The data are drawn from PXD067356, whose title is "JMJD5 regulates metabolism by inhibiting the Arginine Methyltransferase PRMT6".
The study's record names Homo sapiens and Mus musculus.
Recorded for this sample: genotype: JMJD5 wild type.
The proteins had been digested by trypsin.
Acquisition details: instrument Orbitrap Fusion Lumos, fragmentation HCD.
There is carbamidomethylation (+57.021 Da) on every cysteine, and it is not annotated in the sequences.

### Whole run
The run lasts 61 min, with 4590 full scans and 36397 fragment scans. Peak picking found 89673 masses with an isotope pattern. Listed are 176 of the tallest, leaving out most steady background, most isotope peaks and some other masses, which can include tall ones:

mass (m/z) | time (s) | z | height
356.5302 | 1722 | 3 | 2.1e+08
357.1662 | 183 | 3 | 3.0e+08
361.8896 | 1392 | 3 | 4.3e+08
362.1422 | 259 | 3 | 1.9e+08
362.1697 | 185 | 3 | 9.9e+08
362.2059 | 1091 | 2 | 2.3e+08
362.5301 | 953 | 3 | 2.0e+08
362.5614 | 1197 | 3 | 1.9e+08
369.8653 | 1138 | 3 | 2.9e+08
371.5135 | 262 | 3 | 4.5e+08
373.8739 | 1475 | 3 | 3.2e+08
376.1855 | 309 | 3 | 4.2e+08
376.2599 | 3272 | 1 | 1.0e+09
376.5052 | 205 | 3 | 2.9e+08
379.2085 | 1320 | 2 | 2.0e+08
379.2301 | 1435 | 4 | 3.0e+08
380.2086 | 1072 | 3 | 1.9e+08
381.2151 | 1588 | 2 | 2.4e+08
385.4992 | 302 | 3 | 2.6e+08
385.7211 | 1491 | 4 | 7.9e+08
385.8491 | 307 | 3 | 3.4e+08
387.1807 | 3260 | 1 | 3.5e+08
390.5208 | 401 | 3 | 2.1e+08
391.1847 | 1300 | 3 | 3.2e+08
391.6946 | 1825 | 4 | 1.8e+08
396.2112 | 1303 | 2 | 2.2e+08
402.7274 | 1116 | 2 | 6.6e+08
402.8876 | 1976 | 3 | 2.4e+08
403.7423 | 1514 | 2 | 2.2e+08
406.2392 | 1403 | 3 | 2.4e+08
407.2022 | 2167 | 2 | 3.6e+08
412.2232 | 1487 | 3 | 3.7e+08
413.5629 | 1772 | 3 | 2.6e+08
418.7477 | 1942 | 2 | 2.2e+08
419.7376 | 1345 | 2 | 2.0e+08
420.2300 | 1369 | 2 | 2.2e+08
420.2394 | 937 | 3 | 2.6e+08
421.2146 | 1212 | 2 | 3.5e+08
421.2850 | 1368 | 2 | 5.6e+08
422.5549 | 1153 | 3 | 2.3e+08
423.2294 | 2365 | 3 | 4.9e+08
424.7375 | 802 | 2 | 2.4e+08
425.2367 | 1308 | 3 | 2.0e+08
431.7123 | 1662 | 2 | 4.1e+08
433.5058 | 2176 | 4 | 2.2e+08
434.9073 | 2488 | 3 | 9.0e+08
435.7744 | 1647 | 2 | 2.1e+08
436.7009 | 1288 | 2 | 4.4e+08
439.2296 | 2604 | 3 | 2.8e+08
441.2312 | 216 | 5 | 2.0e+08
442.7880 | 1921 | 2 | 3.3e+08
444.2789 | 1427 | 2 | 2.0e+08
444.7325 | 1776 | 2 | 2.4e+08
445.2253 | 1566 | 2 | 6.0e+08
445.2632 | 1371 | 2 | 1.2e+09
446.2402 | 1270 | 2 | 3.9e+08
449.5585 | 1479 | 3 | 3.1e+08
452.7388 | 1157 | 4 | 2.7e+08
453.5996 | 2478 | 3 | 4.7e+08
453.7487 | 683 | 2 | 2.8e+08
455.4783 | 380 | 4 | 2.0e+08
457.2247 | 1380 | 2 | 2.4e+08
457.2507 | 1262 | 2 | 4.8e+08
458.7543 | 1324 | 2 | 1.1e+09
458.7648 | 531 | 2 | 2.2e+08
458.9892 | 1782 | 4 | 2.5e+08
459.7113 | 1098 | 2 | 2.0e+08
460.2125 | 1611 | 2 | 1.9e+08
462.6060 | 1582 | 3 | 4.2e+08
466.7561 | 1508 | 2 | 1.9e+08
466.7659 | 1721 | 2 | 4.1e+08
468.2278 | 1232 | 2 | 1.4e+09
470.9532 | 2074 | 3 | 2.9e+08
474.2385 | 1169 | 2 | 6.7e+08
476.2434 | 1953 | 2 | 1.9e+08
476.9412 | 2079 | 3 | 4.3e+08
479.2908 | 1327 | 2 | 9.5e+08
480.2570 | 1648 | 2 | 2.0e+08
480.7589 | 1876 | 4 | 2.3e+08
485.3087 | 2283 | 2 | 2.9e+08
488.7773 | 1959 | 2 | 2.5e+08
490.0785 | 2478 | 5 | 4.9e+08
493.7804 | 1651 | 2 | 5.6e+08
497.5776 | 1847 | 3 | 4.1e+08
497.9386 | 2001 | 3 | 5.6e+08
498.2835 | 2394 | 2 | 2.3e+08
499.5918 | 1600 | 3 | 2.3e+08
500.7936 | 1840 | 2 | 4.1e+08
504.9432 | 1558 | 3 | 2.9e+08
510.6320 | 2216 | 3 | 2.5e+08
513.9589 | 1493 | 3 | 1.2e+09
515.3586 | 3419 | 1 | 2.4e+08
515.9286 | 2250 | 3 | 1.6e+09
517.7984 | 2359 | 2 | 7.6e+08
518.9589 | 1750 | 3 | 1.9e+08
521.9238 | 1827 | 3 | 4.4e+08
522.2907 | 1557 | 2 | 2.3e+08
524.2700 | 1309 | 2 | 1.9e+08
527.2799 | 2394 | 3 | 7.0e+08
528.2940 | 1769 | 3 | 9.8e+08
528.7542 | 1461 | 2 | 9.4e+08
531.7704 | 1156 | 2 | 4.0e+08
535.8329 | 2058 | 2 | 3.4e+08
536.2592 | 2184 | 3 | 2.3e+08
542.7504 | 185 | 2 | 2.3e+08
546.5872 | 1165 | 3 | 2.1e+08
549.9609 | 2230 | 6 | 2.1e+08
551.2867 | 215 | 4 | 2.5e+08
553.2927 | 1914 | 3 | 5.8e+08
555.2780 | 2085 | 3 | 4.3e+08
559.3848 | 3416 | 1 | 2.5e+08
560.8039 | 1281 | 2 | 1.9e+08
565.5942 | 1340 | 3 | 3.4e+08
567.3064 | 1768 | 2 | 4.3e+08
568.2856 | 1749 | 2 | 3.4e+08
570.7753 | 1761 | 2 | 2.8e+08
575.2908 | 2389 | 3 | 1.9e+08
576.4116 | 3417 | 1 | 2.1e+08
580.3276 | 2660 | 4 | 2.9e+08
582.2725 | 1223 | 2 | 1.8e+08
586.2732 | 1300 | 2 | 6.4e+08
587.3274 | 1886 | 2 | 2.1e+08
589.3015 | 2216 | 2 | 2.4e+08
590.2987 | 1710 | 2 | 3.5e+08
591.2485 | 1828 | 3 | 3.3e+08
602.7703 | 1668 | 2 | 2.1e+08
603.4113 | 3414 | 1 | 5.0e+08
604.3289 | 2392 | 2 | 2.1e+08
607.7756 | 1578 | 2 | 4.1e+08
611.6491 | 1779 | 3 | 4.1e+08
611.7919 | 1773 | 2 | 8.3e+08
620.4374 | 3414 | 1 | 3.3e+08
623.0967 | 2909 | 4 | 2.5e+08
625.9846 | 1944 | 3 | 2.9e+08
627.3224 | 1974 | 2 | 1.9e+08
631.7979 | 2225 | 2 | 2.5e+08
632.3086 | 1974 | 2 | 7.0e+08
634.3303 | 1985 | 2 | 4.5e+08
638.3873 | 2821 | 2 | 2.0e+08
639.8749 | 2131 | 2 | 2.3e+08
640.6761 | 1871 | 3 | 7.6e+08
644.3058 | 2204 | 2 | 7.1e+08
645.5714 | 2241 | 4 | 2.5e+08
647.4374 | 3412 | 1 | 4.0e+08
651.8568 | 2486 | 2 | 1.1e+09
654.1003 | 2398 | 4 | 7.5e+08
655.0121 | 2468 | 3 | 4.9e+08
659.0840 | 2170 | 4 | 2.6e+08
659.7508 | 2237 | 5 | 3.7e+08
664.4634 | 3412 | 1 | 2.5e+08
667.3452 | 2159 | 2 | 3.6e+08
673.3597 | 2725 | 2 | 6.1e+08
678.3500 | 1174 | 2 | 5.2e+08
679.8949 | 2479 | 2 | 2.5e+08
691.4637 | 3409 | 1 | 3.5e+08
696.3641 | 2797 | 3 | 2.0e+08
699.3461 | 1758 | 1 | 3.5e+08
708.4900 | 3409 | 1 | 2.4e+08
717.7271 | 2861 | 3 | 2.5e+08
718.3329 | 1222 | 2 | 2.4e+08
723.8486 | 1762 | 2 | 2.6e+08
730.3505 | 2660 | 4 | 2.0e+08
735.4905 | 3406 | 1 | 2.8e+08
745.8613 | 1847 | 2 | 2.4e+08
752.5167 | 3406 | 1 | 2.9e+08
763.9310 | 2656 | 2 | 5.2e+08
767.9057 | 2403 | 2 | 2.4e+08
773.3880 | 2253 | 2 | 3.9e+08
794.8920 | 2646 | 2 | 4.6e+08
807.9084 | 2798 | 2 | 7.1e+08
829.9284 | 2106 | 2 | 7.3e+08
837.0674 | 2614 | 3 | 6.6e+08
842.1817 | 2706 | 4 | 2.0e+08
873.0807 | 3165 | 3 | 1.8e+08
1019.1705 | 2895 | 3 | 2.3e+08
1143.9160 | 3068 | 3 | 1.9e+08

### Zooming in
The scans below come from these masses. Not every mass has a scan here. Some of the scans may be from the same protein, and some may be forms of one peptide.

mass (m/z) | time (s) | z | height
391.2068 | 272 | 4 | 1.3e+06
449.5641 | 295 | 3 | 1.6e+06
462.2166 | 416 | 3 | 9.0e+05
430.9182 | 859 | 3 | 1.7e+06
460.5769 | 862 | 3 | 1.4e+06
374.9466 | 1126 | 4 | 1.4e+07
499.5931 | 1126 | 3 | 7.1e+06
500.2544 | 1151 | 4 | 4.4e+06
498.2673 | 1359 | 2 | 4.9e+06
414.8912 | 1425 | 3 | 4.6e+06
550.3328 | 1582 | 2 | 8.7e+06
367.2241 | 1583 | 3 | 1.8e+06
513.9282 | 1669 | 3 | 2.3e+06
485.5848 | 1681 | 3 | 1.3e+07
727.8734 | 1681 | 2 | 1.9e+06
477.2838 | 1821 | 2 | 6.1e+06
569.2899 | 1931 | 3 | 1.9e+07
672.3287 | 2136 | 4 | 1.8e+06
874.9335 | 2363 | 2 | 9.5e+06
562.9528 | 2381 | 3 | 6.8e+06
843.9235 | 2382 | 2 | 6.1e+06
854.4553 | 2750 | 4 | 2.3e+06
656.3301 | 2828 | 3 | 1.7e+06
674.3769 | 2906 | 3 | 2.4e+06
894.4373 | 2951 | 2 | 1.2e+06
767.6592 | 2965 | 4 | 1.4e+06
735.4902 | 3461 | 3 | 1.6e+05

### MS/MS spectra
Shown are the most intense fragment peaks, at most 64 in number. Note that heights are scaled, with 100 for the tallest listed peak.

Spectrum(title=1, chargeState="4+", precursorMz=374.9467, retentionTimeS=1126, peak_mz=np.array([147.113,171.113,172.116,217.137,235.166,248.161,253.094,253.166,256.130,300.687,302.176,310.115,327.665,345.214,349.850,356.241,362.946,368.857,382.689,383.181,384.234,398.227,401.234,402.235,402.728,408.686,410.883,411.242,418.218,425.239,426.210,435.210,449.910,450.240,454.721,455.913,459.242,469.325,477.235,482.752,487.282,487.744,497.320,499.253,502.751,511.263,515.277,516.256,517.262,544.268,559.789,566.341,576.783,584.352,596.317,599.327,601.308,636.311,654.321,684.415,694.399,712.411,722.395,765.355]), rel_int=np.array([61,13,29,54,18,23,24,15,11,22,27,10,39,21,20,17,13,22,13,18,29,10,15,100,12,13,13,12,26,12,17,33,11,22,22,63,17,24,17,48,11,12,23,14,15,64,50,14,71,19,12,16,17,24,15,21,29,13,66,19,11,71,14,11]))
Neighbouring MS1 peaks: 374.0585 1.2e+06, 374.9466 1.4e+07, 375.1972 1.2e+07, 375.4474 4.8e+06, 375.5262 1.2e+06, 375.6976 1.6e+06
Labelled peaks:
147.113 → y1
248.161 → y2
345.214 → y3
402.235 → y4
517.262 → y5
654.321 → y6
327.665 → y6^2+
435.210 → y8^2+
418.218 → y11^3+
455.913 → y12^3+
401.234 → b3
515.277 → b4
576.783 → b10^2+
499.253 → y5-H2O
636.311 → y6-H2O
765.355 → y7-NH3
382.689 → y7-H2O^2+
383.181 → y7-NH3^2+
426.210 → y8-H2O^2+
217.137 → a2
487.282 → a4
253.094 → int(HD)
256.130 → int(GPT)
310.115 → int(HDG)
384.234 → int(IRN)
497.320 → int(IRNI)
Possible sequences: {"MIRNISQHDGPTK": "very strong"}

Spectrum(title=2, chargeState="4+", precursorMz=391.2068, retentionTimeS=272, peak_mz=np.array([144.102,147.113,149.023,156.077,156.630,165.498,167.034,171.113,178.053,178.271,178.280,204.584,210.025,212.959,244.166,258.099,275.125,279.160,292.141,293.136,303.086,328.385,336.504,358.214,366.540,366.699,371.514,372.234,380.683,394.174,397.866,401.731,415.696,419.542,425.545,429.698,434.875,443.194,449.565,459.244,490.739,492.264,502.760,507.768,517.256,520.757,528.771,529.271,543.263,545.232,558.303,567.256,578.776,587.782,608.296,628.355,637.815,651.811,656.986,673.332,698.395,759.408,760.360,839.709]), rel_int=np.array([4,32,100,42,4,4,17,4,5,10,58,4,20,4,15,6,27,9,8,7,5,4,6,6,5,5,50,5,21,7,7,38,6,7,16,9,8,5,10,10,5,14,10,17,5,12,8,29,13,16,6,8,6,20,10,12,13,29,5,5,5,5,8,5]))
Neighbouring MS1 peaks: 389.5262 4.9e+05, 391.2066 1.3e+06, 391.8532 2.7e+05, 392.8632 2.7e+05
Labelled peaks:
147.113 → y1
358.214 → y6^2+
401.731 → y7^2+
459.244 → y8^2+
502.760 → y9^2+
449.565 → y12^3+
492.264 → y13^3+
372.234 → b3
558.303 → b5
760.360 → b7
380.683 → b7^2+
587.782 → b11^2+
651.811 → b12^2+
434.875 → b12^3+
698.395 → y6-NH3
578.776 → b11-H2O^2+
Possible sequences: {"SKREGSDSGNRQIK": "very strong"}

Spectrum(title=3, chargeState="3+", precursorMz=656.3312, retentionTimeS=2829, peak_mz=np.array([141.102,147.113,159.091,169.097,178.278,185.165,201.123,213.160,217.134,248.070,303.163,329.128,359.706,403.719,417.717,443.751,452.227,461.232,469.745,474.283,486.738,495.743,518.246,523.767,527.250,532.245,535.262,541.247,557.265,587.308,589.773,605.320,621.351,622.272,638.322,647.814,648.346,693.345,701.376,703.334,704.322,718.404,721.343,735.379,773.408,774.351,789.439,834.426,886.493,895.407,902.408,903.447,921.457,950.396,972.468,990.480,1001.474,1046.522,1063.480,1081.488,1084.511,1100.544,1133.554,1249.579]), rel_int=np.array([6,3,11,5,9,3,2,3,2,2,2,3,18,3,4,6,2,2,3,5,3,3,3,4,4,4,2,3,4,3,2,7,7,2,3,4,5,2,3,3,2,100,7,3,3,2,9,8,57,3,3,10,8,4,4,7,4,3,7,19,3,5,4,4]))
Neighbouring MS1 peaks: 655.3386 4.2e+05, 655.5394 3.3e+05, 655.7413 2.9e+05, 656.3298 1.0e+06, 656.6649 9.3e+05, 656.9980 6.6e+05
Labelled peaks:
474.283 → y3
621.351 → y4
718.404 → y5
359.706 → y5^2+
789.439 → y6
886.493 → y7
443.751 → y7^2+
1046.522 → y8
523.767 → y8^2+
1133.554 → y9
622.272 → b5
721.343 → b6
834.426 → b7
417.717 → b7^2+
921.457 → b8
461.232 → b8^2+
1081.488 → b9
541.247 → b9^2+
589.773 → b10^2+
1249.579 → b11
701.376 → y5-NH3
703.334 → b6-H2O
903.447 → b8-H2O
452.227 → b8-H2O^2+
1063.480 → b9-H2O
532.245 → b9-H2O^2+
693.345 → a6
141.102 → int(PA-CO)
169.097 → int(PA)
201.123 → int(LS)
248.070 → int(SC)
329.128 → int(CPA)
535.262 → int(PNHSV)
587.308 → int(PFWR)
648.346 → int(PNHSVL)
159.091 → immonium W
Possible sequences: {"WPNHSVLSCPAPFWRI": "very strong"}
Probable second peptide in the scan: VLVVQSFDMFK, charge 2, m/z 656.85; its peaks: y1 147.113, b2 213.160, y6 774.351, y7 902.408, y8 1001.474, y9 1100.544

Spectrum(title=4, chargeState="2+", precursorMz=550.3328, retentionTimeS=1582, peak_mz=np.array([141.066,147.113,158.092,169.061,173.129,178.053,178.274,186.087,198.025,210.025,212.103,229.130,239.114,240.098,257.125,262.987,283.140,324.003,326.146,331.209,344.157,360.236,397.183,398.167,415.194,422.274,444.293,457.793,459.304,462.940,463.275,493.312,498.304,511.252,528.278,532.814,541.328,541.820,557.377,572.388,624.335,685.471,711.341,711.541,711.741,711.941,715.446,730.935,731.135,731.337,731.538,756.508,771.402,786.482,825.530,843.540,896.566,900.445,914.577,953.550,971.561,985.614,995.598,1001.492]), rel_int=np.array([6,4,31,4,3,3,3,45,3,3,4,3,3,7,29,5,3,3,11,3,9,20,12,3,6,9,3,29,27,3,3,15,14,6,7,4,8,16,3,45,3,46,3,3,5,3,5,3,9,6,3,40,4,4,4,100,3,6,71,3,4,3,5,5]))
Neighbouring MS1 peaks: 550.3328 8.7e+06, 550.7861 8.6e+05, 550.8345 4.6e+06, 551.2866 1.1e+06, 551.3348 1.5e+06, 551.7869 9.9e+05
Labelled peaks:
147.113 → y1
360.236 → y3
459.304 → y4
572.388 → y5
685.471 → y6
756.508 → y7
843.540 → y8
422.274 → y8^2+
914.577 → y9
457.793 → y9^2+
985.614 → y10
493.312 → y10^2+
186.087 → b2
257.125 → b3
344.157 → b4
415.194 → b5
528.278 → b6
953.550 → b10
825.530 → y8-H2O
896.566 → y9-H2O
169.061 → b2-NH3
239.114 → b3-H2O
240.098 → b3-NH3
326.146 → b4-H2O
397.183 → b5-H2O
398.167 → b5-NH3
511.252 → b6-NH3
624.335 → b7-NH3
158.092 → a2
229.130 → a3
541.328 → prec-H2O^2+
541.820 → prec-NH3^2+
Possible sequences: {"NAASALLVGRK": "very strong"}

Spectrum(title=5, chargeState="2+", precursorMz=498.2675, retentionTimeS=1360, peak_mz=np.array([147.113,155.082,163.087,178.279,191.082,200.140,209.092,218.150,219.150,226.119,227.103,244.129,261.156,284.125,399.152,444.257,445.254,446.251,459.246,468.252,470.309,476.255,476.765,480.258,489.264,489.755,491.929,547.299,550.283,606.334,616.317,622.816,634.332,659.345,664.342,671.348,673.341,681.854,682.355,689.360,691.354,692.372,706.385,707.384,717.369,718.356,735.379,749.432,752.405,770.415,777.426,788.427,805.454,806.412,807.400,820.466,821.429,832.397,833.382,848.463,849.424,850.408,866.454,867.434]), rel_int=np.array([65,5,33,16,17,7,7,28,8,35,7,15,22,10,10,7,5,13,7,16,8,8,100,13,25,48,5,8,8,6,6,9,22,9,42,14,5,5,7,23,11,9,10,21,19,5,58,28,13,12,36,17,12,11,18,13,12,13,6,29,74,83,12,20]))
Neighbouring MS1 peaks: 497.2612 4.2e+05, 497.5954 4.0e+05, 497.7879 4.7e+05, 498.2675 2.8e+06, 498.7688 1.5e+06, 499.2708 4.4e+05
Labelled peaks:
147.113 → y1
261.156 → y2
550.283 → y5
706.385 → y6
805.454 → y7
191.082 → b1
446.251 → b3
547.299 → b4
634.332 → b5
735.379 → b6
849.424 → b7
244.129 → y2-NH3
689.360 → y6-NH3
788.427 → y7-NH3
616.317 → b5-H2O
717.369 → b6-H2O
718.356 → b6-NH3
832.397 → b7-NH3
163.087 → a1
606.334 → a5
707.384 → a6
821.429 → a7
489.264 → prec-H2O^2+
489.755 → prec-NH3^2+
444.257 → int(VRTS)
Possible sequences: {"[Carbamyl]-FVRTSTNK": "strong"}

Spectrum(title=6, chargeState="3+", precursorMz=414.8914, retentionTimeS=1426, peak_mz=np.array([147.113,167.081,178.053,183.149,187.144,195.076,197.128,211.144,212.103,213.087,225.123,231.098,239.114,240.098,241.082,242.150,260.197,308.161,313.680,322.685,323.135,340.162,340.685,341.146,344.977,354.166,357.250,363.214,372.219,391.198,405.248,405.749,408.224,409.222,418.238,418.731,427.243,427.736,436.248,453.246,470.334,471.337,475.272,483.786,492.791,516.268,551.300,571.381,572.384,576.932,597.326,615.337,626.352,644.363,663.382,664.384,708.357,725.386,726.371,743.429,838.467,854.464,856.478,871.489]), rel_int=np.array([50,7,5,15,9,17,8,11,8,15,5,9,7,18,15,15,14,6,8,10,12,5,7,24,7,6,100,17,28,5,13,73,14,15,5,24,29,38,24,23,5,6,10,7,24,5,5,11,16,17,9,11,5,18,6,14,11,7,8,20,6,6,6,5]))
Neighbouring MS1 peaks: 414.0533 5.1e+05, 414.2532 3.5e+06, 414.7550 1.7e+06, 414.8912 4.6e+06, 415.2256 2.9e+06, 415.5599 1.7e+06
Labelled peaks:
147.113 → y1
644.363 → y5
322.685 → y5^2+
743.429 → y6
372.219 → y6^2+
871.489 → y7
436.248 → y7^2+
492.791 → y8^2+
854.464 → y7-NH3
427.736 → y7-NH3^2+
241.082 → b2-H2O
354.166 → b3-H2O
231.098 → a2
Possible sequences: {"EELQVFRGHK": "very strong"}

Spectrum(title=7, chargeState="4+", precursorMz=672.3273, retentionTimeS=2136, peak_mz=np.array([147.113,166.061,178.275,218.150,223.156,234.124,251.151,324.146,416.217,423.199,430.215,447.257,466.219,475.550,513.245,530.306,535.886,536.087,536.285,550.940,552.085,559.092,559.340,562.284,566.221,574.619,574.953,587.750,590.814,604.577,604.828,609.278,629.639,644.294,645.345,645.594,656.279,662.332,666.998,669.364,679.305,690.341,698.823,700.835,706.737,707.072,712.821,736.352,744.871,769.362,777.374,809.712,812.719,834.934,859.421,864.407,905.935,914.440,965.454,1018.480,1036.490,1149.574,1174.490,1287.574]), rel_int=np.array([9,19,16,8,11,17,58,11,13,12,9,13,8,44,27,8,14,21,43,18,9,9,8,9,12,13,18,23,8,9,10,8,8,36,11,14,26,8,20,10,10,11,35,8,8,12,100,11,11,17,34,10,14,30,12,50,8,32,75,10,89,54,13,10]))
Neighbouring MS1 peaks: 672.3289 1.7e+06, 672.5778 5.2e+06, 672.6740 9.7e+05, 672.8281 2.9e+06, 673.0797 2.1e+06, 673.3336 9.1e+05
Labelled peaks:
147.113 → y1
447.257 → y4
562.284 → y5
690.341 → y6
777.374 → y7
864.407 → y8
965.454 → y9
1036.490 → y10
1149.574 → y11
914.440 → y17^2+
812.719 → y22^3+
251.151 → b2
536.285 → b5
859.421 → b7
430.215 → b7^2+
1287.574 → b11
644.294 → b11^2+
712.821 → b12^2+
475.550 → b12^3+
769.362 → b13^2+
513.245 → b13^3+
550.940 → b14^3+
574.619 → b15^3+
1018.480 → y10-H2O
905.935 → y17-NH3^2+
223.156 → a2
324.146 → int(WH)
423.199 → int(HGLD)
566.221 → int(PDSEH)
679.305 → int(PDSEHI)
574.953 → b15^3+ isotope
Possible sequences: {"IHGLDWHPDSEHILATSSQDNSVK": "very strong"}

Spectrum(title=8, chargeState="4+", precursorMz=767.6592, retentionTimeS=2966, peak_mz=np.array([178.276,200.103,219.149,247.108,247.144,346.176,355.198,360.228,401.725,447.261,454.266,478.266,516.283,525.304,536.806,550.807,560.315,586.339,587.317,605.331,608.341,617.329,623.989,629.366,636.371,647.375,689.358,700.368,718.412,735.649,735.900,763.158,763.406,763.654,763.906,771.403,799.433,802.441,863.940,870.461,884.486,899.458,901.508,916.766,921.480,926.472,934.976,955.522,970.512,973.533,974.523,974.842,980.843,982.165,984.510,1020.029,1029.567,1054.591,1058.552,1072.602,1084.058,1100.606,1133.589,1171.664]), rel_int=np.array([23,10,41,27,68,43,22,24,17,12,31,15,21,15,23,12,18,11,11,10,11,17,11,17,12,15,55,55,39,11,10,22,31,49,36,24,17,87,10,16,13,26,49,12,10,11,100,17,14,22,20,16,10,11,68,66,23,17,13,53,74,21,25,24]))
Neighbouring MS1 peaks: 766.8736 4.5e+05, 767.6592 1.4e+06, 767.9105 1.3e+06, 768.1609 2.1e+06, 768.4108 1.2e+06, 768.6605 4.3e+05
Labelled peaks:
560.315 → y4
689.358 → y5
802.441 → y6
401.725 → y6^2+
901.508 → y7
1029.567 → y8
1100.606 → y9
550.807 → y9^2+
735.900 → y13^2+
863.940 → b15^2+
899.458 → b16^2+
934.976 → b17^2+
984.510 → b18^2+
1020.029 → b19^2+
1084.058 → b20^2+
1133.589 → b21^2+
884.486 → y7-NH3
926.472 → b17-NH3^2+
763.158 → prec-H2O^4+
763.406 → prec-NH3^4+
200.103 → int(AQ)
763.654 → prec-NH3^4+ isotope
763.906 → prec-NH3^4+ 2nd isotope
Possible sequences: {"EQEVAALRRSLEQSEAAVAQVLEERQK": "strong"}

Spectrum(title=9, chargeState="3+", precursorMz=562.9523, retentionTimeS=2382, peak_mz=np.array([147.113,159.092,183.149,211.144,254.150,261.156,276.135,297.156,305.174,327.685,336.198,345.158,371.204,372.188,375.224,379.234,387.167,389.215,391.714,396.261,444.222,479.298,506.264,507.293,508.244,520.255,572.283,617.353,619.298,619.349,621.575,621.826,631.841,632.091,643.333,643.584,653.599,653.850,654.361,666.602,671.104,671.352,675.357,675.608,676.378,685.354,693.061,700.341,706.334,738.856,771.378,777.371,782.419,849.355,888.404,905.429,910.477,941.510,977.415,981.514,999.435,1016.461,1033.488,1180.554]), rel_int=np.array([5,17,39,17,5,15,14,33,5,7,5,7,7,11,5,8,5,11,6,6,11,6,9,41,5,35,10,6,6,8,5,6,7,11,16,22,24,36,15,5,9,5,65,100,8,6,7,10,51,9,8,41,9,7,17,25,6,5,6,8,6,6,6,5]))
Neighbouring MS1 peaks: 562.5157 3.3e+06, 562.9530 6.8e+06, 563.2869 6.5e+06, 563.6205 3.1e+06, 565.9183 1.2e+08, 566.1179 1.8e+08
Labelled peaks:
147.113 → y1
261.156 → y2
389.215 → y3
520.255 → y4
706.334 → y5
777.371 → y6
905.429 → y7
1033.488 → y8
1180.554 → y9
738.856 → y12^2+
211.144 → b2
379.234 → b4
507.293 → b5
654.361 → b6
782.419 → b7
910.477 → b8
981.514 → b9
371.204 → y3-H2O
372.188 → y3-NH3
345.158 → y5-NH3^2+
888.404 → y7-NH3
1016.461 → y8-NH3
183.149 → a2
479.298 → a5
276.135 → int(QF)
297.156 → int(PAQ)
444.222 → int(PAQF)
572.283 → int(PAQFQ)
700.341 → int(PAQFQQ)
159.092 → immonium W
Possible sequences: {"PIPAQFQQAWMQNK": "very strong"}

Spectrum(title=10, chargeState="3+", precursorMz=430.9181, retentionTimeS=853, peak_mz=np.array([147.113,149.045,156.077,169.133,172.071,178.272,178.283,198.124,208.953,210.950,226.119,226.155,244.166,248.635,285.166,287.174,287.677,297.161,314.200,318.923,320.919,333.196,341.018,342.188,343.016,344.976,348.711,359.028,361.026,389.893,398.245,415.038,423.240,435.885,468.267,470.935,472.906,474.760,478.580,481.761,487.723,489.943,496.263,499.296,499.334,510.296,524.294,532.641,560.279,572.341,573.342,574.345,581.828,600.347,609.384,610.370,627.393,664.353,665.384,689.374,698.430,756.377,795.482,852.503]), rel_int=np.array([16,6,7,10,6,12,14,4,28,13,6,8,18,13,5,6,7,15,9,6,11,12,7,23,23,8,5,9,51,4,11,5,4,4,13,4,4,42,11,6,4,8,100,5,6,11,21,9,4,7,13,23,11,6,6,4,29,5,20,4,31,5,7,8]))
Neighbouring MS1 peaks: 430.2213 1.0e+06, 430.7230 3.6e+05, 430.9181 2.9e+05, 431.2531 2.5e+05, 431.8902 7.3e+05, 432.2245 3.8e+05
Labelled peaks:
147.113 → y1
244.166 → y2
499.334 → y4
627.393 → y5
314.200 → y5^2+
698.430 → y6
795.482 → y7
398.245 → y7^2+
852.503 → y8
285.166 → b3
342.188 → b4
496.263 → b6
248.635 → b6^2+
297.161 → b7^2+
664.353 → b8
474.760 → b10^2+
524.294 → b11^2+
226.155 → y2-H2O
610.370 → y5-NH3
468.267 → a6
226.119 → int(GPA)
Possible sequences: {"GR[Methyl]GGPGPAQRVPK": "very strong"}

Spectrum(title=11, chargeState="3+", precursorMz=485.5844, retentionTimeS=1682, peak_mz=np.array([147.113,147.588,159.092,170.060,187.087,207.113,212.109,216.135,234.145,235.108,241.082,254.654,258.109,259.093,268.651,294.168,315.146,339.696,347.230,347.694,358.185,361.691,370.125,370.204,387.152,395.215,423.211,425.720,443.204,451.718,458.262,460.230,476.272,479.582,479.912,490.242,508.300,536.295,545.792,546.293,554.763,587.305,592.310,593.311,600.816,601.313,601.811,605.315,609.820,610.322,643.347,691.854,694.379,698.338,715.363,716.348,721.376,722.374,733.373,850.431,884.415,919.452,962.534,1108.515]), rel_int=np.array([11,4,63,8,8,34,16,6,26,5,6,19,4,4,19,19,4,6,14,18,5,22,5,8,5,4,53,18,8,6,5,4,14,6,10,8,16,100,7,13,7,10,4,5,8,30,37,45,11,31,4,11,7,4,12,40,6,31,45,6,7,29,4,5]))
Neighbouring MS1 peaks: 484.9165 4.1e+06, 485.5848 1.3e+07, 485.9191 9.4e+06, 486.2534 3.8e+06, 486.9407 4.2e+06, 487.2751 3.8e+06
Labelled peaks:
147.113 → y1
234.145 → y2
347.230 → y3
476.272 → y4
605.315 → y5
733.373 → y6
919.452 → y7
460.230 → y7^2+
294.168 → b2
147.588 → b2^2+
423.211 → b3
212.109 → b3^2+
536.295 → b4
268.651 → b4^2+
722.374 → b5
361.691 → b5^2+
850.431 → b6
425.720 → b6^2+
490.242 → b7^2+
1108.515 → b8
554.763 → b8^2+
216.135 → y2-H2O
458.262 → y4-H2O
587.305 → y5-H2O
715.363 → y6-H2O
716.348 → y6-NH3
358.185 → y6-H2O^2+
451.718 → y7-NH3^2+
395.215 → a3
508.300 → a4
694.379 → a5
479.582 → prec-H2O^3+
479.912 → prec-NH3^3+
241.082 → int(EE-H2O)
258.109 → int(QE)
259.093 → int(EE)
315.146 → int(WQ)
387.152 → int(QEE)
159.092 → immonium W
Possible sequences: {"RHELWQEELSK": "very strong"}

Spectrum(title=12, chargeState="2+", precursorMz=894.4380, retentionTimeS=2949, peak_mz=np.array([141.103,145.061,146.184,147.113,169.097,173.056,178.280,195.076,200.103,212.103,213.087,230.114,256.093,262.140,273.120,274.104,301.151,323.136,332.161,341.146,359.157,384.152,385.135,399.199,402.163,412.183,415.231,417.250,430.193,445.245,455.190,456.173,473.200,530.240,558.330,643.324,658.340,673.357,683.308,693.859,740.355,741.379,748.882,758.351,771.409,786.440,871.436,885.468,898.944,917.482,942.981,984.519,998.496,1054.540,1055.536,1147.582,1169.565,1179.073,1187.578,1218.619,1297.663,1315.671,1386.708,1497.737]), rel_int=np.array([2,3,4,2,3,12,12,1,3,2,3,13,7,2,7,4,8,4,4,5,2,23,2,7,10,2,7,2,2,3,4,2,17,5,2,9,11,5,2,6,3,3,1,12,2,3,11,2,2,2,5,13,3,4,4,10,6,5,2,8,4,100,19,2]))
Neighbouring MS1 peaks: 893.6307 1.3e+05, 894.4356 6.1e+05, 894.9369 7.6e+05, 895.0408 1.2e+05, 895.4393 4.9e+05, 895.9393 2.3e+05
Labelled peaks:
147.113 → y1
262.140 → y2
399.199 → y3
530.240 → y4
643.324 → y5
758.351 → y6
871.436 → y7
984.519 → y8
1147.582 → y9
1218.619 → y10
1315.671 → y11
658.340 → y11^2+
1386.708 → y12
693.859 → y12^2+
173.056 → b1
274.104 → b2
402.163 → b3
473.200 → b4
1297.663 → y11-H2O
1497.737 → y13-NH3
748.882 → y13-H2O^2+
256.093 → b2-H2O
384.152 → b3-H2O
385.135 → b3-NH3
455.190 → b4-H2O
456.173 → b4-NH3
145.061 → a1
141.103 → int(AP-CO)
169.097 → int(AP)
200.103 → int(QA)
212.103 → int(TQ-H2O)
230.114 → int(TQ)
301.151 → int(TQA)
332.161 → int(PAY)
445.245 → int(PAYL)
558.330 → int(PAYLI)
673.357 → int(PAYLID)
Possible sequences: {"[Carbamyl]-ETQAPAYLIDLMHDK": "strong"}

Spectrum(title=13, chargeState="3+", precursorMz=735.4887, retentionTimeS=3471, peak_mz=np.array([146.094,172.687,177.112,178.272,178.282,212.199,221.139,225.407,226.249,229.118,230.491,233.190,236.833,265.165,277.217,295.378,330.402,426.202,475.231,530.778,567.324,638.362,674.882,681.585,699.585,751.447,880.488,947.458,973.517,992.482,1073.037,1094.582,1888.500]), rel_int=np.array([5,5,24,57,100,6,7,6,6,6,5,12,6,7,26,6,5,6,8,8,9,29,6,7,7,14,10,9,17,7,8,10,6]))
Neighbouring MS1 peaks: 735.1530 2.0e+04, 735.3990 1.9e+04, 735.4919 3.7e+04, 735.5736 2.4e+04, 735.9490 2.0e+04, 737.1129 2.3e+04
Labelled peaks: none made
Possible sequences: no peptide assigned

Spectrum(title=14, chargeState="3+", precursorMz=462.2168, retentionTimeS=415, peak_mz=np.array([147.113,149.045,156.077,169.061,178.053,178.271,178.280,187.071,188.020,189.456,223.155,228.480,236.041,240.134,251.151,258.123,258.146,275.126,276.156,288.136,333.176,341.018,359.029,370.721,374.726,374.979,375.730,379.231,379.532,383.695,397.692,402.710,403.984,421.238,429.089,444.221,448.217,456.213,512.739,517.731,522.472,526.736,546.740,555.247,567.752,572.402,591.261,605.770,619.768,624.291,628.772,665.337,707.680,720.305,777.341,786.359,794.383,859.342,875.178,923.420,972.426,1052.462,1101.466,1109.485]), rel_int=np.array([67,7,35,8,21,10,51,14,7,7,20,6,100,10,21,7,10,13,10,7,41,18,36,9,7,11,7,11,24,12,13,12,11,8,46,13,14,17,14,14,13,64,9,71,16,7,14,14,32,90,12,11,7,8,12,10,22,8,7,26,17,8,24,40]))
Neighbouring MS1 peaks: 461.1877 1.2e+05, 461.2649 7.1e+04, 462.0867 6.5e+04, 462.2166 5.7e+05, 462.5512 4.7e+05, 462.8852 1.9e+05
Labelled peaks:
147.113 → y1
276.156 → y2
333.176 → y3
591.261 → y5
720.305 → y6
567.752 → y9^2+
624.291 → y10^2+
251.151 → b2
665.337 → b5
794.383 → b6
397.692 → b6^2+
923.420 → b7
1052.462 → b8
526.736 → b8^2+
1109.485 → b9
555.247 → b9^2+
619.768 → b10^2+
258.146 → y2-H2O
517.731 → b8-H2O^2+
223.155 → a2
456.213 → prec-H2O^3+
169.061 → int(EG-H2O)
187.071 → int(EG)
Possible sequences: {"HLREEEEEGEK": "very strong"}

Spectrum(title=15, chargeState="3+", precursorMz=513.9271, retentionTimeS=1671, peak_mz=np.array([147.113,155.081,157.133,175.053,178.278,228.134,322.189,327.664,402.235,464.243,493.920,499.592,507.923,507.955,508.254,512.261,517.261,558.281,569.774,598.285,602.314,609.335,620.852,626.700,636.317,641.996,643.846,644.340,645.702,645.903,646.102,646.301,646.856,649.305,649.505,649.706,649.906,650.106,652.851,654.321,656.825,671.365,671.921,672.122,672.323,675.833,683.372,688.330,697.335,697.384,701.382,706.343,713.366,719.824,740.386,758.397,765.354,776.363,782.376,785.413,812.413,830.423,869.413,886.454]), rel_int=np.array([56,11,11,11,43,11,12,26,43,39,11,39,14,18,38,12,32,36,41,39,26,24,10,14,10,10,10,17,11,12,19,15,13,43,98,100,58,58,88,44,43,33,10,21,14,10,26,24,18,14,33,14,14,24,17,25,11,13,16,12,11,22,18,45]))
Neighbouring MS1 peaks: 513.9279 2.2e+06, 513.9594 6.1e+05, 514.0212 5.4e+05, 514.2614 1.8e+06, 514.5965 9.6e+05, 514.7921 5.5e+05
Compared with scan 1, this peptide measures about 43.00 Da heavier. Recurring here: that scan's y1, y4, y5, y6 and y6^2+. Shifted by that mass, divided by the ion's charge: that scan's b4 to 558.281, b10^2+ to 598.285.
Labelled peaks:
147.113 → y1
402.235 → y4
517.261 → y5
654.321 → y6
327.664 → y6^2+
782.376 → y7
869.413 → y8
175.053 → b1
558.281 → b4
671.365 → b5
758.397 → b6
886.454 → b7
512.261 → b8^2+
569.774 → b9^2+
598.285 → b10^2+
697.335 → b12^2+
765.354 → y7-NH3
740.386 → b6-H2O
688.330 → b12-H2O^2+
507.923 → prec-H2O^3+
508.254 → prec-NH3^3+
Possible sequences: {"[Carbamyl]-MIRNISQHDGPTK": "strong"}

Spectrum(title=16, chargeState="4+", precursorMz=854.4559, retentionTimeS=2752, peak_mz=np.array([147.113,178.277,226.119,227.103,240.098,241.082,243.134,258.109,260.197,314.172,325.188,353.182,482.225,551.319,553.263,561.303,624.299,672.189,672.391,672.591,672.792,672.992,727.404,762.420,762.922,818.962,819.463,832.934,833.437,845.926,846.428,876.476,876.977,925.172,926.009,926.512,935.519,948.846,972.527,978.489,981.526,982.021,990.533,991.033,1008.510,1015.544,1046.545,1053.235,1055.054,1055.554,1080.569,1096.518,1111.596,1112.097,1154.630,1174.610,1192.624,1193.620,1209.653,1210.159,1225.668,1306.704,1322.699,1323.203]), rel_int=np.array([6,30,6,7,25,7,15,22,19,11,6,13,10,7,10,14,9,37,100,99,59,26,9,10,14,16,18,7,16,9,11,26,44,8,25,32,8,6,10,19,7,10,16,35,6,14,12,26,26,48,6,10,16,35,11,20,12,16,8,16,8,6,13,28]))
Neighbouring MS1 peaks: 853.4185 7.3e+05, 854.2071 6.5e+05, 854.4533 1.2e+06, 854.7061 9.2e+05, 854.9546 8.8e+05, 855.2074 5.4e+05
Labelled peaks:
147.113 → y1
260.197 → y2
561.303 → y4
1154.630 → y9
1225.668 → y10
762.420 → y13^2+
818.962 → y14^2+
876.476 → y15^2+
926.009 → y16^2+
990.533 → y17^2+
1055.054 → y18^2+
1111.596 → y19^2+
1209.653 → y21^2+
1322.699 → y23^2+
258.109 → b2
1192.624 → b11
982.021 → y17-NH3^2+
1046.545 → y18-NH3^2+
240.098 → b2-H2O
241.082 → b2-NH3
353.182 → b3-H2O
482.225 → b4-H2O
553.263 → b5-H2O
624.299 → b6-H2O
978.489 → b9-H2O
1174.610 → b11-H2O
314.172 → int(LEA)
762.922 → y13^2+ isotope
819.463 → y14^2+ isotope
876.977 → y15^2+ isotope
926.512 → y16^2+ isotope
991.033 → y17^2+ isotope
1055.554 → y18^2+ isotope
1112.097 → y19^2+ isotope
1193.620 → b11 isotope
1210.159 → y21^2+ isotope
1323.203 → y23^2+ isotope
Possible sequences: {"EQLEAAKPEPVIEEVDLANLAPRKPDWDLK via the M+1 peak": "very strong"}

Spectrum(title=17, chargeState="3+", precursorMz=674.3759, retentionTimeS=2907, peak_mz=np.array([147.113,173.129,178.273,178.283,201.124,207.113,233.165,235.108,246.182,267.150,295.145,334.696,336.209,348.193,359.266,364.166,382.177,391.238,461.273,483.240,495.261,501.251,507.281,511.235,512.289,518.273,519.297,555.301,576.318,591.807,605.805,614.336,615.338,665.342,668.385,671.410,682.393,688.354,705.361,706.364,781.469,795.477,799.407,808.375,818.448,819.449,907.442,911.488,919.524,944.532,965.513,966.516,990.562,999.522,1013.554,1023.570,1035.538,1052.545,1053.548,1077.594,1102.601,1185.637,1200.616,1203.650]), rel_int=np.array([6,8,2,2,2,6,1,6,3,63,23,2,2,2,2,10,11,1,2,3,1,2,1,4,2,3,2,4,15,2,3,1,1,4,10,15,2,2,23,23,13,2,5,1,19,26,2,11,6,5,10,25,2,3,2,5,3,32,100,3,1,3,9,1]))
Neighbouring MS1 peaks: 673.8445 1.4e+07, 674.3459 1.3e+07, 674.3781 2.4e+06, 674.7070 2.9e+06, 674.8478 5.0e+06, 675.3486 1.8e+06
Labelled peaks:
147.113 → y1
461.273 → y4
671.410 → y6
336.209 → y6^2+
919.524 → y8
990.562 → y9
1077.594 → y10
555.301 → b4
668.385 → b5
334.696 → b5^2+
781.469 → b6
391.238 → b6^2+
944.532 → b7
1102.601 → b9
1203.650 → b10
1013.554 → b8-H2O
507.281 → b8-H2O^2+
1185.637 → b10-H2O
Possible sequences: {"[Carbamyl]-NRQILLYSATFPLSVQK": "very weak"}

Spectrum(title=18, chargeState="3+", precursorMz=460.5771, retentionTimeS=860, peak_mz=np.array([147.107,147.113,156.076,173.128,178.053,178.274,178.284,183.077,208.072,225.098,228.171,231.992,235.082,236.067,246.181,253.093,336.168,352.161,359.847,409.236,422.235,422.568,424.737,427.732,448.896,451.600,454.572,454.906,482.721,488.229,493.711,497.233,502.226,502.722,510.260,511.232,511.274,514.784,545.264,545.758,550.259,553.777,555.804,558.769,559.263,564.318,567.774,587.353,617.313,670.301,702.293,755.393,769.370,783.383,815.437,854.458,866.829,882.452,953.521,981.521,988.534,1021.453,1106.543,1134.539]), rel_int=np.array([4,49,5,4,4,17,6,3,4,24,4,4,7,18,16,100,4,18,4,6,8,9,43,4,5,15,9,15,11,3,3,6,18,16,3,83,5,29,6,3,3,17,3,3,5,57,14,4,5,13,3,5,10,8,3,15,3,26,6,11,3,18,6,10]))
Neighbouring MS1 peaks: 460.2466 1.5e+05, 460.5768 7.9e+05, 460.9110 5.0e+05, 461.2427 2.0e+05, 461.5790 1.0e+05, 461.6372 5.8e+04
Labelled peaks:
147.113 → y1
246.181 → y2
587.353 → y6
815.437 → y8
514.784 → y10^2+
564.318 → y11^2+
422.235 → y12^3+
253.093 → b2
352.161 → b3
482.721 → b9^2+
1021.453 → b10
511.232 → b10^2+
1134.539 → b11
567.774 → b11^2+
617.313 → b12^2+
228.171 → y2-H2O
555.804 → y11-NH3^2+
235.082 → b2-H2O
502.226 → b10-H2O^2+
502.722 → b10-NH3^2+
558.769 → b11-H2O^2+
559.263 → b11-NH3^2+
225.098 → a2
1106.543 → a11
454.572 → prec-H2O^3+
422.568 → y12^3+ isotope
Possible sequences: {"DHVGRNNGNGLVK": "very strong"}

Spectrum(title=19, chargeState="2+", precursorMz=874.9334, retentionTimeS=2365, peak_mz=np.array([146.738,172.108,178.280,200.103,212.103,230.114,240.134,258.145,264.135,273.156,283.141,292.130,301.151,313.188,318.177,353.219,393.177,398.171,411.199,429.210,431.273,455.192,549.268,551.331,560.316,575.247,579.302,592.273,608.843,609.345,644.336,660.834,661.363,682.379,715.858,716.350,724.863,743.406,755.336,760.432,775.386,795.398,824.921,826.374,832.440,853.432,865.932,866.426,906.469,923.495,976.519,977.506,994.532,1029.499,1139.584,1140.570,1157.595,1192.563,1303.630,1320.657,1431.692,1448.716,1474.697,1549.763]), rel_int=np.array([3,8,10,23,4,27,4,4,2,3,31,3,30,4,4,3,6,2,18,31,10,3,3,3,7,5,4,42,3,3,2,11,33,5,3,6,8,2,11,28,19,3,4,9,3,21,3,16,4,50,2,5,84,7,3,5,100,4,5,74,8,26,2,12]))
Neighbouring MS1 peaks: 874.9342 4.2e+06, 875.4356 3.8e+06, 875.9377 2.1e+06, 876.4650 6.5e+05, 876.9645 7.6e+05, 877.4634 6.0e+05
Labelled peaks:
431.273 → y3
560.316 → y4
661.363 → y5
760.432 → y6
923.495 → y7
994.532 → y8
1157.595 → y9
579.302 → y9^2+
1320.657 → y10
660.834 → y10^2+
1448.716 → y11
724.863 → y11^2+
1549.763 → y12
775.386 → y12^2+
824.921 → y13^2+
200.103 → b2
301.151 → b3
429.210 → b4
592.273 → b5
755.336 → b6
826.374 → b7
1474.697 → b12
258.145 → y2-NH3
644.336 → y5-NH3
743.406 → y6-NH3
906.469 → y7-NH3
976.519 → y8-H2O
977.506 → y8-NH3
1139.584 → y9-H2O
1140.570 → y9-NH3
1303.630 → y10-NH3
1431.692 → y11-NH3
715.858 → y11-H2O^2+
716.350 → y11-NH3^2+
283.141 → b3-H2O
411.199 → b4-H2O
575.247 → b5-NH3
172.108 → a2
273.156 → a3
865.932 → prec-H2O^2+
866.426 → prec-NH3^2+
212.103 → int(TQ-H2O)
230.114 → int(TQ)
264.135 → int(QY-CO)
292.130 → int(QY)
393.177 → int(TQY)
398.171 → int(YYA)
455.192 → int(QYY)
Possible sequences: {"[Carbamyl]-GVTQYYAYVTERQK": "strong"}

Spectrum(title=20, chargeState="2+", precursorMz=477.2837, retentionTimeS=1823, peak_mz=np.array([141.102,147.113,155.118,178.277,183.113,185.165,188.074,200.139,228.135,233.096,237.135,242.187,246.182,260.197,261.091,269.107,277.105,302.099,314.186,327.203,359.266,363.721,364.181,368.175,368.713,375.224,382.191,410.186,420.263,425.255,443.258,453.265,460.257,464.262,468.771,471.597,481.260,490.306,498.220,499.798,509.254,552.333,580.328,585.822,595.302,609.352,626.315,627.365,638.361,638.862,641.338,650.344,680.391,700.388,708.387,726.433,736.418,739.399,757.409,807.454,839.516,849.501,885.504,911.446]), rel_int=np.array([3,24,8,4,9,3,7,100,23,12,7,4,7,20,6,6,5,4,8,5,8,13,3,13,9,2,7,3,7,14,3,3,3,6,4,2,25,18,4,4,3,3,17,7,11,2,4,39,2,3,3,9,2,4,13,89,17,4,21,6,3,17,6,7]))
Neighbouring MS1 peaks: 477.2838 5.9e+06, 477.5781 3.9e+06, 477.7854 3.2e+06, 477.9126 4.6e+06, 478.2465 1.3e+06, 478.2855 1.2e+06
Labelled peaks:
147.113 → y1
246.182 → y2
359.266 → y3
490.306 → y4
627.365 → y5
314.186 → y5^2+
726.433 → y6
363.721 → y6^2+
839.516 → y7
420.263 → y7^2+
228.135 → b2
327.203 → b3
464.262 → b4
595.302 → b5
708.387 → b6
807.454 → b7
200.139 → a2
680.391 → a6
468.771 → prec-NH3^2+
237.135 → int(VH)
269.107 → int(HM)
368.175 → int(VHM)
382.191 → int(HML)
481.260 → int(IVHM)
Possible sequences: {"NIVHMLVK": "very strong"}
Probable second peptide in the scan: MEGDLKGPEVDIK, charge 3, m/z 477.58; its peaks: y2 260.197, b2 261.091, y3 375.224, y6 700.388, y7 757.409, y8 885.504

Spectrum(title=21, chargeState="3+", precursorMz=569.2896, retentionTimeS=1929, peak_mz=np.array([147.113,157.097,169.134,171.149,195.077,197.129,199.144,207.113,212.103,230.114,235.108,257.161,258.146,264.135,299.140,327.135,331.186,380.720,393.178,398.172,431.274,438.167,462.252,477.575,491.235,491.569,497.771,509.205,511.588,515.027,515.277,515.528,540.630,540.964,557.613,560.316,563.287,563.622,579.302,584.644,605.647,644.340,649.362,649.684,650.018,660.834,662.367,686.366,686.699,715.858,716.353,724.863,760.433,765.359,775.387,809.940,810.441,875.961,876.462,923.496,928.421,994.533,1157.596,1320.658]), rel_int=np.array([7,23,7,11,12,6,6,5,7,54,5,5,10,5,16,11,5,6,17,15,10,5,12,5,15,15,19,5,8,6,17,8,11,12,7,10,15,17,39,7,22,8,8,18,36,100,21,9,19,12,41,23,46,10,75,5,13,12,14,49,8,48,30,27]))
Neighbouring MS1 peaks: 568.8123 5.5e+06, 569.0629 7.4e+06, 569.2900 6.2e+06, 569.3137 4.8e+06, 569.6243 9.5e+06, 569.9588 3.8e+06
Relative to scan 19, the neutral mass is about 43.01 Da lighter. Shared peaks include that scan's y7, y8, y9, y9^2+, y10, y10^2+, y11^2+ and y12^2+. Shifted by that mass: that scan's b2 to 157.097, b3 to 258.146.
Labelled peaks:
147.113 → y1
431.274 → y3
560.316 → y4
331.186 → y5^2+
760.433 → y6
380.720 → y6^2+
923.496 → y7
462.252 → y7^2+
994.533 → y8
497.771 → y8^2+
1157.596 → y9
579.302 → y9^2+
1320.658 → y10
660.834 → y10^2+
724.863 → y11^2+
775.387 → y12^2+
157.097 → b2
258.146 → b3
716.353 → b12^2+
257.161 → y2-H2O
644.340 → y5-NH3
715.858 → y11-H2O^2+
765.359 → b7-H2O
928.421 → b8-H2O
563.287 → prec-H2O^3+
207.113 → int(YA-CO)
212.103 → int(TQ-H2O)
230.114 → int(TQ)
235.108 → int(YA)
299.140 → int(YY-CO)
327.135 → int(YY)
393.178 → int(TQY)
398.172 → int(YYA)
563.622 → prec-H2O^3+ isotope
Possible sequences: {"GVTQYYAYVTERQK": "very strong"}

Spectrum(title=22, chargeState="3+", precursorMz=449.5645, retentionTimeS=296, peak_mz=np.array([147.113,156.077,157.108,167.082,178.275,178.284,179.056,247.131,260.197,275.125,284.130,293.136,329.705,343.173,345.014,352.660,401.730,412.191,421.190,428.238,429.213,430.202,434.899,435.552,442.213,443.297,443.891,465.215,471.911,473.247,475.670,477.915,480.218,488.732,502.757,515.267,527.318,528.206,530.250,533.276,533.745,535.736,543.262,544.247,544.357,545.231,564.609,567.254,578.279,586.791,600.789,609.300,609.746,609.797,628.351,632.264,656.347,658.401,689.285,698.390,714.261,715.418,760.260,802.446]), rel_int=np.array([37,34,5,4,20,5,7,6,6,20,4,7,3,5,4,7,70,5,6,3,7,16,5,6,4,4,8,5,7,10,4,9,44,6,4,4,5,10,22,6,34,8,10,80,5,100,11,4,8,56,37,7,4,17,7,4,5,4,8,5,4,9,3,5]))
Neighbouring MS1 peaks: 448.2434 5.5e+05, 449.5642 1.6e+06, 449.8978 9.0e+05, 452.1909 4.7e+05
Against scan 2, this peptide measures about 215.13 Da lighter. The peaks in common include that scan's y1, y7^2+ and y9^2+. Shifted by that mass, divided by the ion's charge: that scan's b5 to 343.173 (b3 here), b7 to 545.231 (b5 here), b11^2+ to 480.218 (b9^2+ here), b12^2+ to 544.247 (b10^2+ here).
Labelled peaks:
147.113 → y1
260.197 → y2
544.357 → y4
658.401 → y5
329.705 → y5^2+
715.418 → y6
802.446 → y7
401.730 → y7^2+
502.757 → y9^2+
343.173 → b3
430.202 → b4
545.231 → b5
632.264 → b6
689.285 → b7
480.218 → b9^2+
544.247 → b10^2+
600.789 → b11^2+
698.390 → y6-NH3
586.791 → y11-H2O^2+
412.191 → b4-H2O
528.206 → b5-NH3
535.736 → b10-NH3^2+
443.891 → prec-NH3^3+
Possible sequences: {"REGSDSGNRQIK": "very strong"}

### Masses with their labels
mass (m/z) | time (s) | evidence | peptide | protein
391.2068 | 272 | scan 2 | SKREGSDSGNRQIK | WDR59
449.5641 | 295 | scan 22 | REGSDSGNRQIK | WDR59
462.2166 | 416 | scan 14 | HLREEEEEGEK | CCDC12
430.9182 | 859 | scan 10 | GR[Methyl]GGPGPAQRVPK | WDR33
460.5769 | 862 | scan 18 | DHVGRNNGNGLVK | RBM12
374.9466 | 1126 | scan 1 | MIRNISQHDGPTK | KIFAP3
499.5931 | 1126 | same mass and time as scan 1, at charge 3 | MIRNISQHDGPTK | KIFAP3
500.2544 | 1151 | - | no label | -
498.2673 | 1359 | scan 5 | [Carbamyl]-FVRTSTNK | WDR33
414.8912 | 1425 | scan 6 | EELQVFRGHK | WDR33
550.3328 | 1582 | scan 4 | NAASALLVGRK | WDR59
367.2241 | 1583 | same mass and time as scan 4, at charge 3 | NAASALLVGRK | WDR59
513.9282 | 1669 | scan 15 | [Carbamyl]-MIRNISQHDGPTK | KIFAP3
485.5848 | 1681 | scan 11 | RHELWQEELSK | KIFAP3
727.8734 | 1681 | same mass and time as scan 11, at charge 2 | RHELWQEELSK | KIFAP3
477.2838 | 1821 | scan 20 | NIVHMLVK | KIFAP3
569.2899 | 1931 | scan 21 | GVTQYYAYVTERQK | DDX6
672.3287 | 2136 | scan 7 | IHGLDWHPDSEHILATSSQDNSVK | WDR59
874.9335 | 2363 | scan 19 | [Carbamyl]-GVTQYYAYVTERQK | DDX6
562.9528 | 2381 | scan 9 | PIPAQFQQAWMQNK | WDR33
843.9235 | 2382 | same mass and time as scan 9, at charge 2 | PIPAQFQQAWMQNK | WDR33
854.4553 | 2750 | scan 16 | EQLEAAKPEPVIEEVDLANLAPRKPDWDLK via the M+1 peak | CCDC12
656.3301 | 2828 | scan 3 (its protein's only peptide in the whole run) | WPNHSVLSCPAPFWRI | NFATC3 (rests on one peptide)
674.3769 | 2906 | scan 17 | [Carbamyl]-NRQILLYSATFPLSVQK (only a guess) | DDX6, if the peptide is right
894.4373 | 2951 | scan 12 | [Carbamyl]-ETQAPAYLIDLMHDK | KIFAP3
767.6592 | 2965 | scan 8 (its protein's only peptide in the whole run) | EQEVAALRRSLEQSEAAVAQVLEERQK | LZTS3 (rests on one peptide)
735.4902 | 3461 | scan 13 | no label | -

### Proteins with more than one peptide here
- Scans 1, 11, 12, 15 and 20: 4 peptides of Kinesin-associated protein 3 (KIFAP3, Q92845). These scans cover residues 233-243, 303-310, 486-498 and 631-645 of its 792 residues.
- Scans 2, 4, 7 and 22: 4 peptides of GATOR2 complex protein WDR59 (WDR59, Q6PJI9). These scans cover residues 194-217, 629-642 and 680-690 of its 974 residues.
- Scans 5, 6, 9 and 10: 4 peptides of pre-mRNA 3' end processing protein WDR33 (WDR33, Q9C0J8). These scans cover residues 110-117, 322-331, 499-512 and 1261-1273 of its 1336 residues.
- Scans 14 and 16: 2 peptides of Coiled-coil domain-containing protein 12 (CCDC12, Q8WUD4). These scans cover residues 43-53 and 88-117 of its 166 residues.